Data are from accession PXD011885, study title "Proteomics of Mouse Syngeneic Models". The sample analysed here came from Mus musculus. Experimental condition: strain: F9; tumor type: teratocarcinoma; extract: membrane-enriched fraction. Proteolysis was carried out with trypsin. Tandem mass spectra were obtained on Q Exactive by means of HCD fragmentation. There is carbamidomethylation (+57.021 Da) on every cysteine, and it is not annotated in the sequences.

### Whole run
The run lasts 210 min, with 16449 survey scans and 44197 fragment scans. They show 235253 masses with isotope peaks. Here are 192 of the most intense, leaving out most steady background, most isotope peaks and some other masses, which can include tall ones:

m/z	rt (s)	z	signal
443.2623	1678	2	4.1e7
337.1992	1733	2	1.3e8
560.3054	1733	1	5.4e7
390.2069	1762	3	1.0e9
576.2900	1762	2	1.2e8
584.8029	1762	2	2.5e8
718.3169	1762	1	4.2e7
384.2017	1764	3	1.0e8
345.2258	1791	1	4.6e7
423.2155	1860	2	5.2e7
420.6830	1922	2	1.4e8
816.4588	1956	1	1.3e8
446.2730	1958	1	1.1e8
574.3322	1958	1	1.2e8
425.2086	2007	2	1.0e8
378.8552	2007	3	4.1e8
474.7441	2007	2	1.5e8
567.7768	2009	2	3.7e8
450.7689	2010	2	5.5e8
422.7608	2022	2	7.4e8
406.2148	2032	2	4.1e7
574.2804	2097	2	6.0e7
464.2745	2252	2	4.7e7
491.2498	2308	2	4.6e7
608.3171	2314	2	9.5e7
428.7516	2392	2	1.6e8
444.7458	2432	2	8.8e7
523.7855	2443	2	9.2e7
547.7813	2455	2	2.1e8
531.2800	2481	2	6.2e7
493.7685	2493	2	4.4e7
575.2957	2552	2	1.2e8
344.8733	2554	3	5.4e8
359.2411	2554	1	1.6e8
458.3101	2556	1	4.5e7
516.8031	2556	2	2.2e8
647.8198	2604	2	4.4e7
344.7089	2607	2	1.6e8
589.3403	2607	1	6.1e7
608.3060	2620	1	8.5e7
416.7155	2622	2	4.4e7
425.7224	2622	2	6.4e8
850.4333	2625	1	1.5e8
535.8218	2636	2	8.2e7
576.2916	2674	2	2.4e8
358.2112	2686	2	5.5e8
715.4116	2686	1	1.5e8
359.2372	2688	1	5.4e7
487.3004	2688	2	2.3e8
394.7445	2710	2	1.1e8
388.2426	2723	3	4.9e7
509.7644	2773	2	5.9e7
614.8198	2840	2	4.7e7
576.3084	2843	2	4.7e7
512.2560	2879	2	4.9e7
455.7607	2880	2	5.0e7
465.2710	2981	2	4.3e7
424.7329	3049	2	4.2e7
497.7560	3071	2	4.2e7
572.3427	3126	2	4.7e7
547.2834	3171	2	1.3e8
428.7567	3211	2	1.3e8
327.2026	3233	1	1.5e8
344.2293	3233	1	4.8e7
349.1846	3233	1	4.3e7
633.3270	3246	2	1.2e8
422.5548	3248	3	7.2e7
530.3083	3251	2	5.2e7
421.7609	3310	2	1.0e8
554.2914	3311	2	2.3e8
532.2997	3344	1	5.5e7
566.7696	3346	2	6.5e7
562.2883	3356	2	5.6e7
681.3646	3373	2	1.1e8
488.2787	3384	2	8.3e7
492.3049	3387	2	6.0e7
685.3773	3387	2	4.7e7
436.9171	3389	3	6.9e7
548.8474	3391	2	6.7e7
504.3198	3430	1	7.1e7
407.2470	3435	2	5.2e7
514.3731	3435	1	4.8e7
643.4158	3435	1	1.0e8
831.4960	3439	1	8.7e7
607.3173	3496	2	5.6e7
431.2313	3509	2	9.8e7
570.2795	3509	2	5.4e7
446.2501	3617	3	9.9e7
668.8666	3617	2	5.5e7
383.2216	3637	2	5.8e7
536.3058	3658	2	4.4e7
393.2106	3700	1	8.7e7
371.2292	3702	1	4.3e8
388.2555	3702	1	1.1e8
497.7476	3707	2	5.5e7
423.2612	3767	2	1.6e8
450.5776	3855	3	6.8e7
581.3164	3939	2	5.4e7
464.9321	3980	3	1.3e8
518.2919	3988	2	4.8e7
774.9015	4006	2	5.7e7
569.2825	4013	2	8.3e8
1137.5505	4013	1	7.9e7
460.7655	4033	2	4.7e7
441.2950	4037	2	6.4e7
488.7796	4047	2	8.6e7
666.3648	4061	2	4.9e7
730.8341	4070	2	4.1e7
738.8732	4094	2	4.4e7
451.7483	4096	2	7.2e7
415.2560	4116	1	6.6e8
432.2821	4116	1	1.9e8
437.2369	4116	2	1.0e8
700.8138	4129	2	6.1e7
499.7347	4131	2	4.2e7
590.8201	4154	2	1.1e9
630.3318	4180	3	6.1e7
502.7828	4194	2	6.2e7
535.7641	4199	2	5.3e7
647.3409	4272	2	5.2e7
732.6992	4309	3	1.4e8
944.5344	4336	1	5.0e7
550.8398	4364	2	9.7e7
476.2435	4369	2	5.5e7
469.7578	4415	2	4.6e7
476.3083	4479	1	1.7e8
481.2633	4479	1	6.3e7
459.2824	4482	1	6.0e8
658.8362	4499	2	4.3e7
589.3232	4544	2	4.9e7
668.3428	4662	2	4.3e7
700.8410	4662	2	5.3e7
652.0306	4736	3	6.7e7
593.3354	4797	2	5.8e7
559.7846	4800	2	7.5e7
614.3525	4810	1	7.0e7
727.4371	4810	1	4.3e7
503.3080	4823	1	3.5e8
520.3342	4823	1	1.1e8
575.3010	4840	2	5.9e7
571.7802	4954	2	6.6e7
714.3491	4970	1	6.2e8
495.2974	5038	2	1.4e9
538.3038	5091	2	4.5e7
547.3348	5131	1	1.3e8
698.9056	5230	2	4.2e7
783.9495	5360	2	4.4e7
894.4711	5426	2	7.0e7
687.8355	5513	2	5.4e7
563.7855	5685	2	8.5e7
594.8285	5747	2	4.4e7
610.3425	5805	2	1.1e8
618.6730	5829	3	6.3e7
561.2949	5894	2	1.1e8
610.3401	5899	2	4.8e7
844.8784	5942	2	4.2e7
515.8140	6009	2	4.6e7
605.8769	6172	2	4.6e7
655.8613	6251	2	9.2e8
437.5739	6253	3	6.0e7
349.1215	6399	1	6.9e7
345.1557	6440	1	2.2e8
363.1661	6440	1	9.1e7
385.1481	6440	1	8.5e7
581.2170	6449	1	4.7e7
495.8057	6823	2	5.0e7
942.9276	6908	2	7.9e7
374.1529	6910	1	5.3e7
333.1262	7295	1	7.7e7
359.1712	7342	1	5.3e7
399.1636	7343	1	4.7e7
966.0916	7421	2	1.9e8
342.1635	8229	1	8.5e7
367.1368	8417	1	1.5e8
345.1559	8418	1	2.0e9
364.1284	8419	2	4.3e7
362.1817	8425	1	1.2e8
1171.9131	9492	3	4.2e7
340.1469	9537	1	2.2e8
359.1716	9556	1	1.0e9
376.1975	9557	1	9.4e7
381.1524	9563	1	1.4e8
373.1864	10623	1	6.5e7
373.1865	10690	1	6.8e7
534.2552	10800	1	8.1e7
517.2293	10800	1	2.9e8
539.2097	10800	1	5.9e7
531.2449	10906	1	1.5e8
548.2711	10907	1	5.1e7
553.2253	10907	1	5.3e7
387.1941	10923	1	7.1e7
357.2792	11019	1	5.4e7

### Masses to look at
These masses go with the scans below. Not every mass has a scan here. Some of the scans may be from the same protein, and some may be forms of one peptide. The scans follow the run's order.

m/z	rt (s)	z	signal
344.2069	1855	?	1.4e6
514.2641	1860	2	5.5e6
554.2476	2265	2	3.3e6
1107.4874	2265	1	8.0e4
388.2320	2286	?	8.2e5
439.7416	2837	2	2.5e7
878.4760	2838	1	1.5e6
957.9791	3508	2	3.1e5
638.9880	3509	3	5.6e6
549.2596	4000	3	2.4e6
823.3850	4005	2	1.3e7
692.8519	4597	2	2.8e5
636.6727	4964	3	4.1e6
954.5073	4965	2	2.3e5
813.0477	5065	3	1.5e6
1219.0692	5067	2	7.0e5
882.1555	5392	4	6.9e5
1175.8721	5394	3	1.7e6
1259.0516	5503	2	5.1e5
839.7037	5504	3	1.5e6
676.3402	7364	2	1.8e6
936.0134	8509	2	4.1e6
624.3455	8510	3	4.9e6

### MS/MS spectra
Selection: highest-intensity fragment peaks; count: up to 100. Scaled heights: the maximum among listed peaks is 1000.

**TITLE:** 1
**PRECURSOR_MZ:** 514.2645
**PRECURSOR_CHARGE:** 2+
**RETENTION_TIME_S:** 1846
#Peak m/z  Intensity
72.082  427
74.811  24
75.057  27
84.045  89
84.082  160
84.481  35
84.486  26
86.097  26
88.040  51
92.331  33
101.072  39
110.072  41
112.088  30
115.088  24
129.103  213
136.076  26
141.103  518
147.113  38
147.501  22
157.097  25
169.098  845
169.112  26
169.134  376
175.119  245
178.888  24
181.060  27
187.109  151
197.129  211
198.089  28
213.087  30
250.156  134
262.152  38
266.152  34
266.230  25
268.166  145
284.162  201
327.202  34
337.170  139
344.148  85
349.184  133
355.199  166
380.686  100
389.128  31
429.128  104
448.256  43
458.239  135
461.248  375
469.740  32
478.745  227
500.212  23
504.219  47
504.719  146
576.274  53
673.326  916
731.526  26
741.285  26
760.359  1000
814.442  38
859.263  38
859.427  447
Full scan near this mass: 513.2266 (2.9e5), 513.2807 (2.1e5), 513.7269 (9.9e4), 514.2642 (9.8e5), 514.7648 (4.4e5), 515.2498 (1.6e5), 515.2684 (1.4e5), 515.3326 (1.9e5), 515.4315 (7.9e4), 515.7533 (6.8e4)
Candidate: APVSPDSAQR (confident)
Assignments: 72.08 [immonium V] | 84.05 [immonium Q-NH3] | 88.04 [immonium D] | 101.07 [immonium Q] | 112.09 [immonium R-NH3] | 141.10 [a2] | 169.10 [b2] | 169.13 [int(PV-CO)] | 175.12 [y1] | 187.11 [int(VS)] | 197.13 [int(PV)] | 213.09 [int(PD)] | 250.16 [b3-H2O] | 266.15 [int(PVS-H2O)] | 268.17 [b3] | 284.16 [int(PVS)] | 327.20 [a4] | 337.17 [y6(2+)] | 355.20 [b4] | 380.69 [y7(2+)] | 461.25 [y4] | 469.74 [y9-H2O(2+)] | 478.75 [y9(2+)] | 576.27 [y5] | 673.33 [y6] | 760.36 [y7] | 859.43 [y8]

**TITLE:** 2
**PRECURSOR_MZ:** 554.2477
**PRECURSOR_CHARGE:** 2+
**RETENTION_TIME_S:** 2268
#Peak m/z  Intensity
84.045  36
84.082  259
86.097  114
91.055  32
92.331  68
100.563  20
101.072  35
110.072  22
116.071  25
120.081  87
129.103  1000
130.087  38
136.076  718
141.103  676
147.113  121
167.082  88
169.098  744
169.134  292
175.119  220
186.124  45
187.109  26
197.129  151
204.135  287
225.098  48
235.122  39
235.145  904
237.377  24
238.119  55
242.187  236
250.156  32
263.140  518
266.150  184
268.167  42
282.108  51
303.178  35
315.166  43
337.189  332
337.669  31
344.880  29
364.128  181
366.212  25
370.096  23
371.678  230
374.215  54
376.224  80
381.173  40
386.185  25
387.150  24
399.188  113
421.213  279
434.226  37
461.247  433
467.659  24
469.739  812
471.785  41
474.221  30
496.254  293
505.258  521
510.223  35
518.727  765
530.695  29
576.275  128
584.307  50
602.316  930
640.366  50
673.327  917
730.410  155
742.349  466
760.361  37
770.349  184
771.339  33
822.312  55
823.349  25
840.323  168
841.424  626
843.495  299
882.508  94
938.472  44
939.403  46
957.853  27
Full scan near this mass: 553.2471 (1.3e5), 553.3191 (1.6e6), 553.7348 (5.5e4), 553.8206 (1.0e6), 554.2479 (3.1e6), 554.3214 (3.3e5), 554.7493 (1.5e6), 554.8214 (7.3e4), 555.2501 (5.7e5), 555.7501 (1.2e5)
Relative to scan 1, this peptide measures about 79.97 Da heavier. Recurring here: that scan's b2, b3, y1, y4, y5 and y6. Shifted by that mass, divided by the ion's charge: scan 1's y7 to 840.32, y8 to 939.40, y9(2+) to 518.73.
Candidate: APVS[Phospho]PDSAQR (confident)
Assignments: 84.05 [immonium Q-NH3] | 101.07 [immonium Q] | 141.10 [a2] | 169.10 [b2] | 169.13 [int(PV-CO)] | 175.12 [y1] | 197.13 [int(PV)] | 250.16 [b3-H2O] | 268.17 [b3] | 303.18 [y2] | 337.19 [b4-H3PO4] | 364.13 [int(PVS[Phospho])] | 371.68 [y7-H3PO4(2+)] | 374.22 [y3] | 421.21 [y8-H3PO4(2+)] | 461.25 [y4] | 469.74 [y9-H3PO4(2+)] | 505.26 [precursor-H3PO4(2+)] | 518.73 [y9(2+)] | 576.28 [y5] | 673.33 [y6] | 742.35 [y7-H3PO4] | 822.31 [y7-H2O] | 840.32 [y7] | 841.42 [y8-H3PO4] | 938.47 [y9-H3PO4] | 939.40 [y8]

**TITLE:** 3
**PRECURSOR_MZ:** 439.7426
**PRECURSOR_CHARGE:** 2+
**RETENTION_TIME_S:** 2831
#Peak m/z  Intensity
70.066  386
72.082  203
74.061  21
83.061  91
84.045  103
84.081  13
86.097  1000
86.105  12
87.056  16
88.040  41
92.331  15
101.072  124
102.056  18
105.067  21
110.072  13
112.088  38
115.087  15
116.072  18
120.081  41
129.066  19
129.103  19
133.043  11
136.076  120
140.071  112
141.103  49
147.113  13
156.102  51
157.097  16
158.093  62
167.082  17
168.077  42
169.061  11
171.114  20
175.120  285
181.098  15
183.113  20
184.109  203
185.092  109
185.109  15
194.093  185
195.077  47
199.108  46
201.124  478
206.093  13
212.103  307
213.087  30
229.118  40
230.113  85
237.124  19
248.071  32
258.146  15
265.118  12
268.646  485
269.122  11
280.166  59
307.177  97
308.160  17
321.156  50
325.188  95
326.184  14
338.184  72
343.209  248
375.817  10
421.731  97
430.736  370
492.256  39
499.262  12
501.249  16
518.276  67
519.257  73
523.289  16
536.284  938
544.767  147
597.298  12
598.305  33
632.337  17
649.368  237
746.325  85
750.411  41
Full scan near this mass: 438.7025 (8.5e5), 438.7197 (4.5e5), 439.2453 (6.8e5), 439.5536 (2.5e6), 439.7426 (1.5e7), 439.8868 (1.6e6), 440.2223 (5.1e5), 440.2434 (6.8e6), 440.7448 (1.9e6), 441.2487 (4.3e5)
Candidate: QTLPTYR (confident)
Assignments: 70.07 [immonium P] | 74.06 [immonium T] | 84.05 [immonium Q-NH3] | 86.10 [immonium L/I] | 101.07 [a1] | 112.09 [immonium R-NH3] | 136.08 [immonium Y] | 158.09 [y1-NH3] | 171.11 [int(PT-CO)] | 175.12 [y1] | 181.10 [int(PT-H2O)] | 199.11 [int(PT)] | 212.10 [b2-H2O] | 213.09 [b2-NH3] | 230.11 [b2] | 237.12 [int(TY-CO)] | 265.12 [int(TY)] | 268.65 [y4(2+)] | 321.16 [y2-NH3] | 325.19 [y5(2+)] | 338.18 [y2] | 430.74 [precursor-H2O(2+)] | 518.28 [y4-H2O] | 519.26 [y4-NH3] | 523.29 [b5-H2O] | 536.28 [y4] | 632.34 [y5-NH3] | 649.37 [y5] | 750.41 [y6]

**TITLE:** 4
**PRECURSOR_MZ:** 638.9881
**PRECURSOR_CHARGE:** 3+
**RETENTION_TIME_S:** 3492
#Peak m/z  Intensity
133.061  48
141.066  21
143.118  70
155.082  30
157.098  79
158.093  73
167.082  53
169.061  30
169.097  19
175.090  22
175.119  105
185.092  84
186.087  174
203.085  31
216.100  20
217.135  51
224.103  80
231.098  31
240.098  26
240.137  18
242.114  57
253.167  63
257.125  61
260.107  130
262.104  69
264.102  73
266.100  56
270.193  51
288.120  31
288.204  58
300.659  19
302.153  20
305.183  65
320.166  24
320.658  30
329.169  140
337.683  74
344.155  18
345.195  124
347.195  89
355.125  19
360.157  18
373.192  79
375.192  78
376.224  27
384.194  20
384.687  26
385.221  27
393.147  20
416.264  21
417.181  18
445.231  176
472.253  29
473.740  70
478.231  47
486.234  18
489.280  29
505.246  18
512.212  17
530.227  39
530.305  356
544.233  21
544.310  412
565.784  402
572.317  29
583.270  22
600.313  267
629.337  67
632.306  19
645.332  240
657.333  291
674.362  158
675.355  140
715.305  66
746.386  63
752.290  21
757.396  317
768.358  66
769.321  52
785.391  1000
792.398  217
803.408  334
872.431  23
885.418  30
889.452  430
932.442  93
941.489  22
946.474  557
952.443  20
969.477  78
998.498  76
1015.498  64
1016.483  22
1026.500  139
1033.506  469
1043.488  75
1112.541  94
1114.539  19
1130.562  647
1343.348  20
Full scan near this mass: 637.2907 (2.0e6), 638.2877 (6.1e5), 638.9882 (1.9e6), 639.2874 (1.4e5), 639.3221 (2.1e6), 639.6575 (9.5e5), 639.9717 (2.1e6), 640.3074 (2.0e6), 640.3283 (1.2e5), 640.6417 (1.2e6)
Candidate: LRDSQGQPSGPFDNQIR (confident)
Assignments: 155.08 [int(GP)] | 157.10 [int(PS-CO)] | 158.09 [y1-NH3] | 167.08 [int(PS-H2O)] | 175.12 [y1] | 185.09 [int(PS)] | 216.10 [int(SQ)] | 224.10 [int(PSG-H2O)] | 242.11 [int(PSG)] | 253.17 [b2-NH3] | 270.19 [b2] | 288.20 [y2] | 300.66 [b5(2+)] | 302.15 [int(GPF)] | 320.17 [b6-H2O(2+)] | 320.66 [b6-NH3(2+)] | 329.17 [b6(2+)] | 360.16 [int(PFD)] | 384.19 [b7-H2O(2+)] | 384.69 [b7-NH3(2+)] | 385.22 [b3] | 416.26 [y3] | 417.18 [int(GPFD)] | 445.23 [y7(2+)] | 472.25 [b4] | 473.74 [y8(2+)] | 486.23 [int(PSGPF)] | 530.31 [y4] | 565.78 [y10(2+)] | 572.32 [a5] | 600.31 [b5] | 629.34 [a6] | 645.33 [y5] | 657.33 [b6] | 757.40 [a7] | 768.36 [b7-NH3] | 785.39 [b7] | 792.40 [y6] | 872.43 [y7-NH3] | 889.45 [y7] | 946.47 [y8] | 952.44 [b9-NH3] | 969.48 [b9] | 998.50 [a10] | 1015.50 [y9-H2O] | 1016.48 [y9-NH3] | 1026.50 [b10] | 1033.51 [y9] | 1112.54 [y10-H2O] | 1130.56 [y10]
Likely interfering peptide: NAASQQDAVTEGAMPAATGK [z=3] - 186.09 [b2] | 257.13 [b3] | 305.18 [y3] | 344.16 [b4] | 544.31 [y6] | 675.36 [y7] | 715.31 [b7] | 746.39 [y8] | 803.41 [y9]

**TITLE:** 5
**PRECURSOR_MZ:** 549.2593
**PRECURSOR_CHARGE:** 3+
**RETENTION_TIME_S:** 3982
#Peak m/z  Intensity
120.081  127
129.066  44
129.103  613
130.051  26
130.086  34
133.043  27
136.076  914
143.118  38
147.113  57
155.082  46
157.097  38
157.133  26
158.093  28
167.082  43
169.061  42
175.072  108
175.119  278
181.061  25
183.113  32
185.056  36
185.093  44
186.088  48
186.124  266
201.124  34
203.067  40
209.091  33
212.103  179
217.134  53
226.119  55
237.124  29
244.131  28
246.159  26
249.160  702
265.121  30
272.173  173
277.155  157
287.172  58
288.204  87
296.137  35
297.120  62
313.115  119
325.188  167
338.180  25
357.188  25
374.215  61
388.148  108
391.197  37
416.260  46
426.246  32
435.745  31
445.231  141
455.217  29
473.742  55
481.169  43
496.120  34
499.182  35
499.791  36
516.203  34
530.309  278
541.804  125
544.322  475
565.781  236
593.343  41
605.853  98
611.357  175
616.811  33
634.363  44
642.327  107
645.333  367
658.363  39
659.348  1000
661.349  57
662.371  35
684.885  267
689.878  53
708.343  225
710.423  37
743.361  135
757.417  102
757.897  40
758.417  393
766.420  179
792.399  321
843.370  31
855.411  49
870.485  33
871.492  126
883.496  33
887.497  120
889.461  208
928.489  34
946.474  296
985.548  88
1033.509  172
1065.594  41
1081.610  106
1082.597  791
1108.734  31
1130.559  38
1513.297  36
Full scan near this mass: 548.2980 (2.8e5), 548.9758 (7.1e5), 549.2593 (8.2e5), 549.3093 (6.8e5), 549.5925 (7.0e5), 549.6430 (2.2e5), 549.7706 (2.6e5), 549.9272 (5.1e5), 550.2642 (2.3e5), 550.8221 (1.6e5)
Against scan 4, this peptide measures about 269.19 Da lighter. Shared peaks include that scan's y6, y7, y7(2+), y8, y8(2+), y9, y10 and y10(2+). Moved by the same mass: that scan's b4 to 203.07 (b2 here), b6 to 388.15 (b4 here), b7 to 516.20 (b5 here).
Candidate: DSQGQPSGPFDNQIR (confident)
Assignments: 120.08 [immonium F] | 158.09 [y1-NH3] | 175.07 [a2] | 175.12 [y1] | 185.06 [b2-H2O] | 203.07 [b2] | 288.20 [y2] | 313.12 [b3-H2O] | 388.15 [b4] | 416.26 [y3] | 445.23 [y7(2+)] | 473.74 [y8(2+)] | 499.18 [b5-NH3] | 516.20 [b5] | 530.31 [y4] | 565.78 [y10(2+)] | 645.33 [y5] | 792.40 [y6] | 889.46 [y7] | 946.47 [y8] | 1033.51 [y9] | 1130.56 [y10]

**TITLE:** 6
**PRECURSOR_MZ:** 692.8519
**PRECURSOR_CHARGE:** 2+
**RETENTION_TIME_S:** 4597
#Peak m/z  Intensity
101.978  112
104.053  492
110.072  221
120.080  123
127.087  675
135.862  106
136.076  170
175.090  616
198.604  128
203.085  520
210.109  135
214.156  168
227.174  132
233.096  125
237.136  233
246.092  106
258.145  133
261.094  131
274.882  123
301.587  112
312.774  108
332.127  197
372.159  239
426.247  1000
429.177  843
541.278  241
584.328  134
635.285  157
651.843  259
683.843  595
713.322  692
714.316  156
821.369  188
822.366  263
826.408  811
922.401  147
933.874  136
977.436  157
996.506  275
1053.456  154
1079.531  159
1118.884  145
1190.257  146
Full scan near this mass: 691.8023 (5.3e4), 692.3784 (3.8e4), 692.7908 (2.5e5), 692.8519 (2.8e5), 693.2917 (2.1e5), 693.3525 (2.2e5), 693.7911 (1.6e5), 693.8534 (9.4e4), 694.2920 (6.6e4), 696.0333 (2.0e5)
Candidate: QLM[Oxidation]GLLGDDGPPR (probable)
Assignments: 104.05 [immonium M] | 214.16 [a2] | 227.17 [int(LL)] | 372.16 [b3-NH3] | 426.25 [y4] | 429.18 [b4-NH3] | 541.28 [y5] | 683.84 [precursor-H2O(2+)] | 713.32 [y7] | 826.41 [y8] | 996.51 [y10]

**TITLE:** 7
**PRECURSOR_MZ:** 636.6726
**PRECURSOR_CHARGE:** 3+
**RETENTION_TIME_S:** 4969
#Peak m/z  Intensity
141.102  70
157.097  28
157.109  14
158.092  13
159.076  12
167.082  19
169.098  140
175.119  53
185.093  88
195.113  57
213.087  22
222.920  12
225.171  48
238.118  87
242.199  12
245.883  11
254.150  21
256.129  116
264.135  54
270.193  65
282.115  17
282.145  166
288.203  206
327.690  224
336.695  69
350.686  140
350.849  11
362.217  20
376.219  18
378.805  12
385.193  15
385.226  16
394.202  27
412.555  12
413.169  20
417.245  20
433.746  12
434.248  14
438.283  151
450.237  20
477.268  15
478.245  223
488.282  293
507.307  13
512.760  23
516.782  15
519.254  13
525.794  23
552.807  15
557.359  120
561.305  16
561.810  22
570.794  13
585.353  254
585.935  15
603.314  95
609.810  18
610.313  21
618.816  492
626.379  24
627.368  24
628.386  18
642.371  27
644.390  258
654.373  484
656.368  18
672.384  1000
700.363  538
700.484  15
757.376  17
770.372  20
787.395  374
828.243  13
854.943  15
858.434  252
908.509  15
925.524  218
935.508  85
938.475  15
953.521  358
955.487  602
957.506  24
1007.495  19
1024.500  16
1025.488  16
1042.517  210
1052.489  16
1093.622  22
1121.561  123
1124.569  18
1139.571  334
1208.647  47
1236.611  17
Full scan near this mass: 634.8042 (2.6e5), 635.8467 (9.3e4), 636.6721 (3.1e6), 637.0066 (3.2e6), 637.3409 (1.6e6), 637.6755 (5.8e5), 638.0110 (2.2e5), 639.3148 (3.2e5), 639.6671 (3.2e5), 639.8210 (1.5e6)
Candidate: RLPAFSPPSPASPDAELR (confident)
Assignments: 141.10 [int(PA-CO)] | 157.10 [int(SP-CO)] | 157.11 [y1-H2O] | 158.09 [y1-NH3] | 159.08 [int(AS)] | 167.08 [int(SP-H2O)] | 169.10 [int(PA)] | 175.12 [y1] | 185.09 [int(SP)] | 195.11 [int(PP)] | 213.09 [int(PD)] | 238.12 [int(SPA-H2O)] | 242.20 [a2] | 256.13 [int(SPA)] | 264.14 [int(SPP-H2O)] | 270.19 [b2] | 282.15 [int(SPP)] | 288.20 [y2] | 327.69 [b6-H2O(2+)] | 336.70 [b6(2+)] | 350.69 [y6(2+)] | 376.22 [b7-H2O(2+)] | 385.19 [y7-H2O(2+)] | 385.23 [b7(2+)] | 394.20 [y7(2+)] | 413.17 [int(PDAE)] | 417.25 [y3] | 433.75 [b8(2+)] | 438.28 [b4] | 450.24 [int(PPSPA)] | 477.27 [b9(2+)] | 478.25 [y9(2+)] | 488.28 [y4] | 512.76 [y10-H2O(2+)] | 516.78 [b10-H2O(2+)] | 525.79 [b10(2+)] | 557.36 [a5] | 561.31 [b11(2+)] | 561.81 [b11(2+) isotope] | 585.35 [b5] | 603.31 [y5] | 609.81 [y12-H2O(2+)] | 610.31 [y12-H2O(2+) isotope] | 618.82 [y12(2+)] | 644.39 [a6] | 654.37 [b6-H2O] | 672.38 [b6] | 700.36 [y6] | 770.37 [y7-NH3] | 787.40 [y7] | 858.43 [y8] | 925.52 [a9] | 935.51 [b9-H2O] | 953.52 [b9] | 955.49 [y9] | 1024.50 [y10-H2O] | 1025.49 [y10-NH3] | 1042.52 [y10] | 1121.56 [y11-H2O] | 1139.57 [y11] | 1208.65 [b12]

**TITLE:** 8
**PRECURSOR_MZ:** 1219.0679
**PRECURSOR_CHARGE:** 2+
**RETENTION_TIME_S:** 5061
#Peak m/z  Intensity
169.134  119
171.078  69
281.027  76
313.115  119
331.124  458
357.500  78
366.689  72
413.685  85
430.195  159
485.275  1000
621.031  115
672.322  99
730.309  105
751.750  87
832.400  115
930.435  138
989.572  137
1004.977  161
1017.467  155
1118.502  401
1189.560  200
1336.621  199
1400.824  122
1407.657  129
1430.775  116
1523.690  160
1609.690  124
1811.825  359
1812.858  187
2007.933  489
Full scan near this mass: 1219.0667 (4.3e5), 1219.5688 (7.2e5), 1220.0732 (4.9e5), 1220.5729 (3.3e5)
Candidate: SAGDVPVTTSDAFATSGGMAEPGSPK (probable)
Assignments: 313.12 [b4-H2O] | 331.12 [b4] | 430.20 [b5] | 485.28 [y5] | 930.44 [y10] | 1017.47 [y11] | 1118.50 [y12] | 1189.56 [y13] | 1336.62 [y14] | 1407.66 [y15] | 1811.83 [y19] | 2007.93 [y21]

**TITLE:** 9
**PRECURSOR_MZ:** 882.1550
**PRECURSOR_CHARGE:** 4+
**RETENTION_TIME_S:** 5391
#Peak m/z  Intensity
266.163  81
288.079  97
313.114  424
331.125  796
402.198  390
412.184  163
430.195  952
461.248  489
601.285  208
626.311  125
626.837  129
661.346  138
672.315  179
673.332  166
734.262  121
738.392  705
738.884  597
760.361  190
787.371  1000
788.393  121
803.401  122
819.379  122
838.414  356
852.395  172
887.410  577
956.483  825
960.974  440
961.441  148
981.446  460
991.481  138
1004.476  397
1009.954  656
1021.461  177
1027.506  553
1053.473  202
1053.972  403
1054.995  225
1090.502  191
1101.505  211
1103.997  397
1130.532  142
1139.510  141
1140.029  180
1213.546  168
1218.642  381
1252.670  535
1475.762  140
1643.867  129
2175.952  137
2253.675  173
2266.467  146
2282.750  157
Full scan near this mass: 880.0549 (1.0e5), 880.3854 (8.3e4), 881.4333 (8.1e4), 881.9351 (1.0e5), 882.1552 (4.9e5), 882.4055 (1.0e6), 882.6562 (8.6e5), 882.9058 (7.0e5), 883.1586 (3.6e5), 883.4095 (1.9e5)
Compared with scan 1, the neutral mass is about 2498.08 Da heavier. Recurring here: that scan's y4, y6 and y7.
Candidate: SAGDVPVTTSDAFATSGGMAEPGS[Phospho]PKAPVSPDSAQR (confident)
Assignments: 313.11 [b4-H2O] | 331.13 [b4] | 402.20 [a5] | 412.18 [b5-H2O] | 430.20 [b5] | 461.25 [y4] | 601.29 [int(PVTTSD)] | 626.31 [b7] | 626.84 [y12(2+)] | 661.35 [y13-H3PO4(2+)] | 673.33 [y6] | 738.39 [y15-H3PO4(2+)] | 760.36 [y7] | 787.37 [y15(2+)] | 887.41 [y17(2+)] | 956.48 [y9] | 960.97 [y20-H3PO4(2+)] | 981.45 [y19(2+)] | 1004.48 [y21-H3PO4(2+)] | 1009.95 [y20(2+)] | 1053.47 [y21(2+)] | 1053.97 [y21(2+) isotope] | 1101.51 [b12] | 1104.00 [y22(2+)] | 1139.51 [y23(2+)] | 1252.67 [y12] | 1475.76 [y15-H3PO4] | 2175.95 [b24-H3PO4]

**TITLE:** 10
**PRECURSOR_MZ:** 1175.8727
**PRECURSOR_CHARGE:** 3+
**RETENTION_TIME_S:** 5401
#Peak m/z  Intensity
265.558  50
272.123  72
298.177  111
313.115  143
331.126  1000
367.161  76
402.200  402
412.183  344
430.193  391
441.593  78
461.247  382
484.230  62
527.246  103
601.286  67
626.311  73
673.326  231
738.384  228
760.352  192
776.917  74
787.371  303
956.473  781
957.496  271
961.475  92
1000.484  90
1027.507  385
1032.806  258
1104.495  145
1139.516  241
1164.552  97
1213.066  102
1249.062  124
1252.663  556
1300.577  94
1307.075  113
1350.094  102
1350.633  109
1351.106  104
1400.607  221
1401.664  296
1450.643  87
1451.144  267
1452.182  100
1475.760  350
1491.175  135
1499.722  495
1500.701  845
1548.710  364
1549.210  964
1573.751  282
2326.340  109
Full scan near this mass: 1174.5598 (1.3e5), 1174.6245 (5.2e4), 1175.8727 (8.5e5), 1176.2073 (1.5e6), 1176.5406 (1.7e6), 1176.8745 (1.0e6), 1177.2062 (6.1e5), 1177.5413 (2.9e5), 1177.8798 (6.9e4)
Same neutral mass as scan 9, in a different charge state and at about the same time. The peaks in common include that scan's b7, y4, y6, y7, y9, y12, y15(2+) and y23(2+).
Candidate: SAGDVPVTTSDAFATSGGMAEPGS[Phospho]PKAPVSPDSAQR (probable)
Assignments: 272.12 [int(GDV)] | 298.18 [int(PVT)] | 313.12 [b4-H2O] | 331.13 [b4] | 402.20 [a5] | 412.18 [b5-H2O] | 430.19 [b5] | 461.25 [y4] | 527.25 [b6] | 601.29 [int(PVTTSD)] | 626.31 [b7] | 673.33 [y6] | 738.38 [y15-H3PO4(2+)] | 760.35 [y7] | 787.37 [y15(2+)] | 956.47 [y9] | 1027.51 [y10] | 1139.52 [y23(2+)] | 1213.07 [y24(2+)] | 1252.66 [y12] | 1351.11 [y28-H3PO4(2+)] | 1401.66 [y13-H2O] | 1450.64 [y29(2+)] | 1451.14 [y29(2+) isotope] | 1475.76 [y15-H3PO4] | 1491.18 [y30-H2O(2+)] | 1499.72 [y31-H3PO4(2+)] | 1548.71 [y31(2+)] | 1549.21 [y31(2+) isotope] | 1573.75 [y15]

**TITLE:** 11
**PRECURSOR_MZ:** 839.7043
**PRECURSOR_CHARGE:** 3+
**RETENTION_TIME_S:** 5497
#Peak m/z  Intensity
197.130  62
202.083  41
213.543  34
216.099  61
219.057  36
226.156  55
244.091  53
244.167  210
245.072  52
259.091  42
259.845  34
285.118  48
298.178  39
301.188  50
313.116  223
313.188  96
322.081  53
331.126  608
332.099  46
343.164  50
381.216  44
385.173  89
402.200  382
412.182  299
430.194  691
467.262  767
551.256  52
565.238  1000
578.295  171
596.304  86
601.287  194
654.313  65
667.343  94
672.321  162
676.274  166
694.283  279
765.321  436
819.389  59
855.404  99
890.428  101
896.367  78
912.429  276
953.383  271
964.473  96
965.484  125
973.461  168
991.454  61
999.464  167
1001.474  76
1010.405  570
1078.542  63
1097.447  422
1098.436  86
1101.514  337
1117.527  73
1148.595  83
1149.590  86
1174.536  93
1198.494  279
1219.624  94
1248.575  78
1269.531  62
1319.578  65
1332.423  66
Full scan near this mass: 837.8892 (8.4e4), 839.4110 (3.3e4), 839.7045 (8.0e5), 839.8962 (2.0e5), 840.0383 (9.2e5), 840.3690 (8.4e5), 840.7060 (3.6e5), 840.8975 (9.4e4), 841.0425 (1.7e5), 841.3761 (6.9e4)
Relative to scan 8, this peptide measures about 79.97 Da heavier. Recurring here: scan 8's b4 and b5. Shifted by that mass: scan 8's y5 to 565.24, y10 to 1010.41, y11 to 1097.45, y12 to 1198.49, y13 to 1269.53.
Candidate: SAGDVPVTTSDAFATSGGMAEPGS[Phospho]PK (confident)
Assignments: 197.13 [int(VP)] | 202.08 [int(SGG)] | 216.10 [b3] | 226.16 [y2-H2O] | 244.09 [int(AGD)] | 244.17 [y2] | 298.18 [int(PVT)] | 313.12 [b4-H2O] | 313.19 [y3-H3PO4] | 322.08 [int(PGS[Phospho])] | 331.13 [b4] | 343.16 [int(AGDV)] | 402.20 [a5] | 412.18 [b5-H2O] | 430.19 [b5] | 467.26 [y5-H3PO4] | 565.24 [y5] | 596.30 [y6-H3PO4] | 601.29 [int(PVTTSD)] | 667.34 [y7-H3PO4] | 676.27 [y6-H2O] | 694.28 [y6] | 765.32 [y7] | 855.40 [y9-H3PO4] | 896.37 [y8] | 912.43 [y10-H3PO4] | 953.38 [y9] | 999.46 [y11-H3PO4] | 1010.41 [y10] | 1097.45 [y11] | 1101.51 [b12] | 1198.49 [y12] | 1248.58 [b13] | 1269.53 [y13]

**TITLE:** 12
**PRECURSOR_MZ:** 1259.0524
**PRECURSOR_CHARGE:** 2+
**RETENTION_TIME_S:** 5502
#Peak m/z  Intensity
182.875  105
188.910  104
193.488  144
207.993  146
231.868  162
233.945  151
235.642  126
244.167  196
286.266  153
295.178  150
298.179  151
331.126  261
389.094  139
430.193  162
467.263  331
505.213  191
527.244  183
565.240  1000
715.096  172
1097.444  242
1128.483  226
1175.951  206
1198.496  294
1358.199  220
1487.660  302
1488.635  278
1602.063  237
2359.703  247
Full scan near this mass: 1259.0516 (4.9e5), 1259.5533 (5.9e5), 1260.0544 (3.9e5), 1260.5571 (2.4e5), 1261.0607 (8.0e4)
The same neutral mass as scan 11, in a different charge state and at about the same time. Recurring here: scan 11's b4, b5, y2, y5, y11 and y12.
Candidate: SAGDVPVTTSDAFATSGGMAEPGS[Phospho]PK (probable)
Assignments: 244.17 [y2] | 298.18 [int(PVT)] | 331.13 [b4] | 430.19 [b5] | 467.26 [y5-H3PO4] | 527.24 [b6] | 565.24 [y5] | 1097.44 [y11] | 1198.50 [y12]

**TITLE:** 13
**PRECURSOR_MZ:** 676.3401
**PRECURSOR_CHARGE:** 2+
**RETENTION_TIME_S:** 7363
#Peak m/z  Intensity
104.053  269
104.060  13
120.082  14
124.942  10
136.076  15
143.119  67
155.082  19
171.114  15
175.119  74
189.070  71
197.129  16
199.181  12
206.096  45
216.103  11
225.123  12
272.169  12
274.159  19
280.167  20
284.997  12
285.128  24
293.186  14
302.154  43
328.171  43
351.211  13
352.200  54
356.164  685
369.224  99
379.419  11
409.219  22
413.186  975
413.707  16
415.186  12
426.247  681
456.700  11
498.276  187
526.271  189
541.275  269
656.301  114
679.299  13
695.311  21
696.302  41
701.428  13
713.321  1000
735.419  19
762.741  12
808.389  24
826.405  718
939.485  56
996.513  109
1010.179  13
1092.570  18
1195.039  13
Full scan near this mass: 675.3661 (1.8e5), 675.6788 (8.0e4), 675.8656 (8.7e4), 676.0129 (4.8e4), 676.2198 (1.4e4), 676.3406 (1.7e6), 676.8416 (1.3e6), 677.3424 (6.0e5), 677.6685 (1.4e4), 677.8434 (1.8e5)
Compared with scan 6, this peptide measures about 33.02 Da lighter. Shared peaks include that scan's y4, y5, y7, y8 and y10.
Candidate: [Gln->pyro-Glu]-QLMGLLGDDGPPR (confident)
Assignments: 104.05 [immonium M] | 143.12 [int(GL-CO)] | 155.08 [int(GP)] | 171.11 [int(GL)] | 175.12 [y1] | 189.07 [int(MG)] | 197.13 [a2] | 225.12 [b2] | 272.17 [y2] | 302.15 [int(LMG)] | 328.17 [a3] | 352.20 [y3-NH3] | 356.16 [b3] | 369.22 [y3] | 409.22 [y4-NH3] | 413.19 [b4] | 413.71 [y8(2+)] | 426.25 [y4] | 498.28 [a5] | 526.27 [b5] | 541.28 [y5] | 656.30 [y6] | 695.31 [y7-H2O] | 696.30 [y7-NH3] | 713.32 [y7] | 808.39 [y8-H2O] | 826.41 [y8] | 939.49 [y9] | 996.51 [y10]

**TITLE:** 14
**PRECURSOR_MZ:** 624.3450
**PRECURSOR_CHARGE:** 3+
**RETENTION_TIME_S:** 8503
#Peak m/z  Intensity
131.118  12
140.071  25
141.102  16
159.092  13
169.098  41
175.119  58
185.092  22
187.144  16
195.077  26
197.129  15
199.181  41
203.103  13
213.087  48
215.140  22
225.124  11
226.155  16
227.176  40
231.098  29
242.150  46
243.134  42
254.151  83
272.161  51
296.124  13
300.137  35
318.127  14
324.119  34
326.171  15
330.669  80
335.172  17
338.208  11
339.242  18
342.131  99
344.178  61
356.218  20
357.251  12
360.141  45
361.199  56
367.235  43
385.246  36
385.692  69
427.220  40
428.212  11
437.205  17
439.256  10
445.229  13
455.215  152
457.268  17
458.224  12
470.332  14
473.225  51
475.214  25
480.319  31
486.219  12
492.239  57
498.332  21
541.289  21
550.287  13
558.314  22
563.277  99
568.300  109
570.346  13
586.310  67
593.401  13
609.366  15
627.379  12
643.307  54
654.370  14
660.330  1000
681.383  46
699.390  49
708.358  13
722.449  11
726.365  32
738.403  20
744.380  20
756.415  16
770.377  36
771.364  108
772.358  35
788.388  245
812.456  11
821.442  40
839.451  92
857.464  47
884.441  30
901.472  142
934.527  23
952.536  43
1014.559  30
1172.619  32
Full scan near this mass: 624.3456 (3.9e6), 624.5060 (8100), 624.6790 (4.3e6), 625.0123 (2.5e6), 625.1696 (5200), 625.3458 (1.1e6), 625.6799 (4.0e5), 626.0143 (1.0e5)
Candidate: ETELLLGTLLQPAMWR (confident)
Assignments: 141.10 [int(PA-CO)] | 159.09 [immonium W] | 169.10 [int(PA)] | 175.12 [y1] | 187.14 [int(TL-CO)] | 197.13 [int(TL-H2O)] | 199.18 [int(LL-CO)] | 203.10 [a2] | 213.09 [b2-H2O] | 215.14 [int(TL)] | 225.12 [int(EL-H2O)] | 227.18 [int(LL)] | 231.10 [b2] | 242.15 [int(LQ)] | 243.13 [int(EL)] | 254.15 [int(LGT-H2O)] | 272.16 [int(LGT)] | 300.14 [int(PAM)] | 318.13 [int(MW)] | 330.67 [y5(2+)] | 338.21 [int(ELL-H2O)] | 342.13 [b3-H2O] | 356.22 [int(ELL)] | 360.14 [b3] | 361.20 [y2] | 385.25 [int(LLGT)] | 445.23 [a4] | 455.22 [b4-H2O] | 457.27 [int(TELL)] | 473.23 [b4] | 475.21 [y3-NH3] | 486.22 [int(PAMW)] | 492.24 [y3] | 558.31 [a5] | 563.28 [y4] | 568.30 [b5-H2O] | 586.31 [b5] | 643.31 [y5-NH3] | 660.33 [y5] | 681.38 [b6-H2O] | 699.39 [b6] | 738.40 [b7-H2O] | 756.42 [b7] | 771.36 [y6-NH3] | 788.39 [y6] | 812.46 [y14-NH3(2+)] | 839.45 [b8-H2O] | 857.46 [b8] | 884.44 [y7-NH3] | 901.47 [y7] | 952.54 [b9-H2O] | 1014.56 [y8] | 1172.62 [y10]

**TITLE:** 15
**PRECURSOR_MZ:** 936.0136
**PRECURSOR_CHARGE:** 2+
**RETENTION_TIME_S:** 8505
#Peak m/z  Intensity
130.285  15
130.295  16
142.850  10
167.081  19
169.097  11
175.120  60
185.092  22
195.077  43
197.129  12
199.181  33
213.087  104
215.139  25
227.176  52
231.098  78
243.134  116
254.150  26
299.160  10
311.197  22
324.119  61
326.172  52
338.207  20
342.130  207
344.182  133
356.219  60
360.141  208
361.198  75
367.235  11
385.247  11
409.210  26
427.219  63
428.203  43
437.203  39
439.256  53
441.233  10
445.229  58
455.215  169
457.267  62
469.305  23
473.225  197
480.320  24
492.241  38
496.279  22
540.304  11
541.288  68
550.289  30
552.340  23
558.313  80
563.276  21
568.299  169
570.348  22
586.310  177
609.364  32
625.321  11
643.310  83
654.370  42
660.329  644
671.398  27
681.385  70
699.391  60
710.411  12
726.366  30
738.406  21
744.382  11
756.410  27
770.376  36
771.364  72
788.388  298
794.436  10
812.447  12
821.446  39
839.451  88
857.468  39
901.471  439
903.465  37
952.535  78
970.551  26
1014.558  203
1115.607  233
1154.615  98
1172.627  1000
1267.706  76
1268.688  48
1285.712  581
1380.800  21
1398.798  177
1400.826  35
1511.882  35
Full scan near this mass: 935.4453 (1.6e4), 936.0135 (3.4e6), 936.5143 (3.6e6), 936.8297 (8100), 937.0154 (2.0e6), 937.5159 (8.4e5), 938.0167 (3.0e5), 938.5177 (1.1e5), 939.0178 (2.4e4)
The same neutral mass as scan 14, at another charge and at about the same time. Shared peaks include that scan's y2, y3, y4, y5, y6, y7, y8 and y10.
Candidate: ETELLLGTLLQPAMWR (confident)
Assignments: 169.10 [int(PA)] | 175.12 [y1] | 197.13 [int(TL-H2O)] | 199.18 [int(LL-CO)] | 213.09 [b2-H2O] | 215.14 [int(TL)] | 227.18 [int(LL)] | 231.10 [b2] | 243.13 [int(EL)] | 326.17 [int(TEL-H2O)] | 338.21 [int(ELL-H2O)] | 342.13 [b3-H2O] | 344.18 [int(TEL)] | 356.22 [int(ELL)] | 360.14 [b3] | 361.20 [y2] | 385.25 [int(LLGT)] | 445.23 [a4] | 455.22 [b4-H2O] | 457.27 [int(TELL)] | 469.31 [int(ELLL)] | 473.23 [b4] | 492.24 [y3] | 558.31 [a5] | 563.28 [y4] | 568.30 [b5-H2O] | 586.31 [b5] | 643.31 [y5-NH3] | 660.33 [y5] | 671.40 [a6] | 681.39 [b6-H2O] | 699.39 [b6] | 738.41 [b7-H2O] | 756.41 [b7] | 771.36 [y6-NH3] | 788.39 [y6] | 812.45 [y14-NH3(2+)] | 839.45 [b8-H2O] | 857.47 [b8] | 901.47 [y7] | 952.54 [b9-H2O] | 970.55 [b9] | 1014.56 [y8] | 1115.61 [y9] | 1154.62 [y10-H2O] | 1172.63 [y10] | 1267.71 [y11-H2O] | 1268.69 [y11-NH3] | 1285.71 [y11] | 1398.80 [y12] | 1511.88 [y13]

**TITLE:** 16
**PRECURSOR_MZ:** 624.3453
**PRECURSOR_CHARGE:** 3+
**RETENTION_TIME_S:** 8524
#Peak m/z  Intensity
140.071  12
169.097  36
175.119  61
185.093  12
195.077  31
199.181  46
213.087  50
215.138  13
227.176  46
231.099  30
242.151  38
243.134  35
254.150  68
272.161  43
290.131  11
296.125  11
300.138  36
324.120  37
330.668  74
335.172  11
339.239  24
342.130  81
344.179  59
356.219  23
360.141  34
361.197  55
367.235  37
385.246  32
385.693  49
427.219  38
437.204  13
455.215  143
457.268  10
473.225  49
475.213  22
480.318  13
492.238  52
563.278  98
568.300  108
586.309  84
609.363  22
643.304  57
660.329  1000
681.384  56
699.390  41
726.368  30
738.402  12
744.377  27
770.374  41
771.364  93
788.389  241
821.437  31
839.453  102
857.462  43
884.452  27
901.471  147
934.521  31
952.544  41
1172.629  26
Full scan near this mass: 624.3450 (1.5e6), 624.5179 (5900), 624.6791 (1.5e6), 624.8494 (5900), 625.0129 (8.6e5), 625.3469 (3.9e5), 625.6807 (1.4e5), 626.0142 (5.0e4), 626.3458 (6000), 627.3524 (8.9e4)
The same precursor as scan 14 and at about the same time. The peaks in common include that scan's y2, y3, y4, y5, y5(2+), y6, y7 and y10.
Candidate: ETELLLGTLLQPAMWR (confident)
Assignments: 169.10 [int(PA)] | 175.12 [y1] | 199.18 [int(LL-CO)] | 213.09 [b2-H2O] | 215.14 [int(TL)] | 227.18 [int(LL)] | 231.10 [b2] | 242.15 [int(LQ)] | 243.13 [int(EL)] | 254.15 [int(LGT-H2O)] | 272.16 [int(LGT)] | 300.14 [int(PAM)] | 330.67 [y5(2+)] | 342.13 [b3-H2O] | 356.22 [int(ELL)] | 360.14 [b3] | 361.20 [y2] | 385.25 [int(LLGT)] | 455.22 [b4-H2O] | 457.27 [int(TELL)] | 473.23 [b4] | 475.21 [y3-NH3] | 492.24 [y3] | 563.28 [y4] | 568.30 [b5-H2O] | 586.31 [b5] | 643.30 [y5-NH3] | 660.33 [y5] | 681.38 [b6-H2O] | 699.39 [b6] | 738.40 [b7-H2O] | 771.36 [y6-NH3] | 788.39 [y6] | 839.45 [b8-H2O] | 857.46 [b8] | 884.45 [y7-NH3] | 901.47 [y7] | 952.54 [b9-H2O] | 1172.63 [y10]

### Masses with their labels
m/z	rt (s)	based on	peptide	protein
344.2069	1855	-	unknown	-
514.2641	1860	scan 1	APVSPDSAQR	Utf1
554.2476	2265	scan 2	APVS[Phospho]PDSAQR	Utf1
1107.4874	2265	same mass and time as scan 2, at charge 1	APVS[Phospho]PDSAQR	Utf1
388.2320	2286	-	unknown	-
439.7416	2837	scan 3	QTLPTYR	Utf1
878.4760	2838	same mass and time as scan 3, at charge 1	QTLPTYR	Utf1
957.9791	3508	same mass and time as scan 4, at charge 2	LRDSQGQPSGPFDNQIR	Utf1
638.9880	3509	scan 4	LRDSQGQPSGPFDNQIR	Utf1
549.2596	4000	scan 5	DSQGQPSGPFDNQIR	Utf1
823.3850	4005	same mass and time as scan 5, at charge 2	DSQGQPSGPFDNQIR	Utf1
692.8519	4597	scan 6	QLM[Oxidation]GLLGDDGPPR	Utf1
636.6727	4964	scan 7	RLPAFSPPSPASPDAELR	Utf1
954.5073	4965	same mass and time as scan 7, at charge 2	RLPAFSPPSPASPDAELR	Utf1
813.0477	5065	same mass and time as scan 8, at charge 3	SAGDVPVTTSDAFATSGGMAEPGSPK	Utf1
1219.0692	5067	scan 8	SAGDVPVTTSDAFATSGGMAEPGSPK	Utf1
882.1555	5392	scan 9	SAGDVPVTTSDAFATSGGMAEPGS[Phospho]PKAPVSPDSAQR	Utf1
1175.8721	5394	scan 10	SAGDVPVTTSDAFATSGGMAEPGS[Phospho]PKAPVSPDSAQR	Utf1
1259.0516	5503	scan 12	SAGDVPVTTSDAFATSGGMAEPGS[Phospho]PK	Utf1
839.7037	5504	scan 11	SAGDVPVTTSDAFATSGGMAEPGS[Phospho]PK	Utf1
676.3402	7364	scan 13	[Gln->pyro-Glu]-QLMGLLGDDGPPR	Utf1
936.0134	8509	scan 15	ETELLLGTLLQPAMWR	Utf1
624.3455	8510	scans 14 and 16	ETELLLGTLLQPAMWR	Utf1

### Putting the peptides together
- Scans 1, 2, 3, 4, 5, 6, 7, 8, 9, 10, 11, 12, 13, 14, 15 and 16: 9 peptides of Undifferentiated embryonic cell transcription factor 1 (Utf1, Q6J1H4). These scans cover residues 7-60, 67-82, 90-96 and 125-154 of its 339 residues.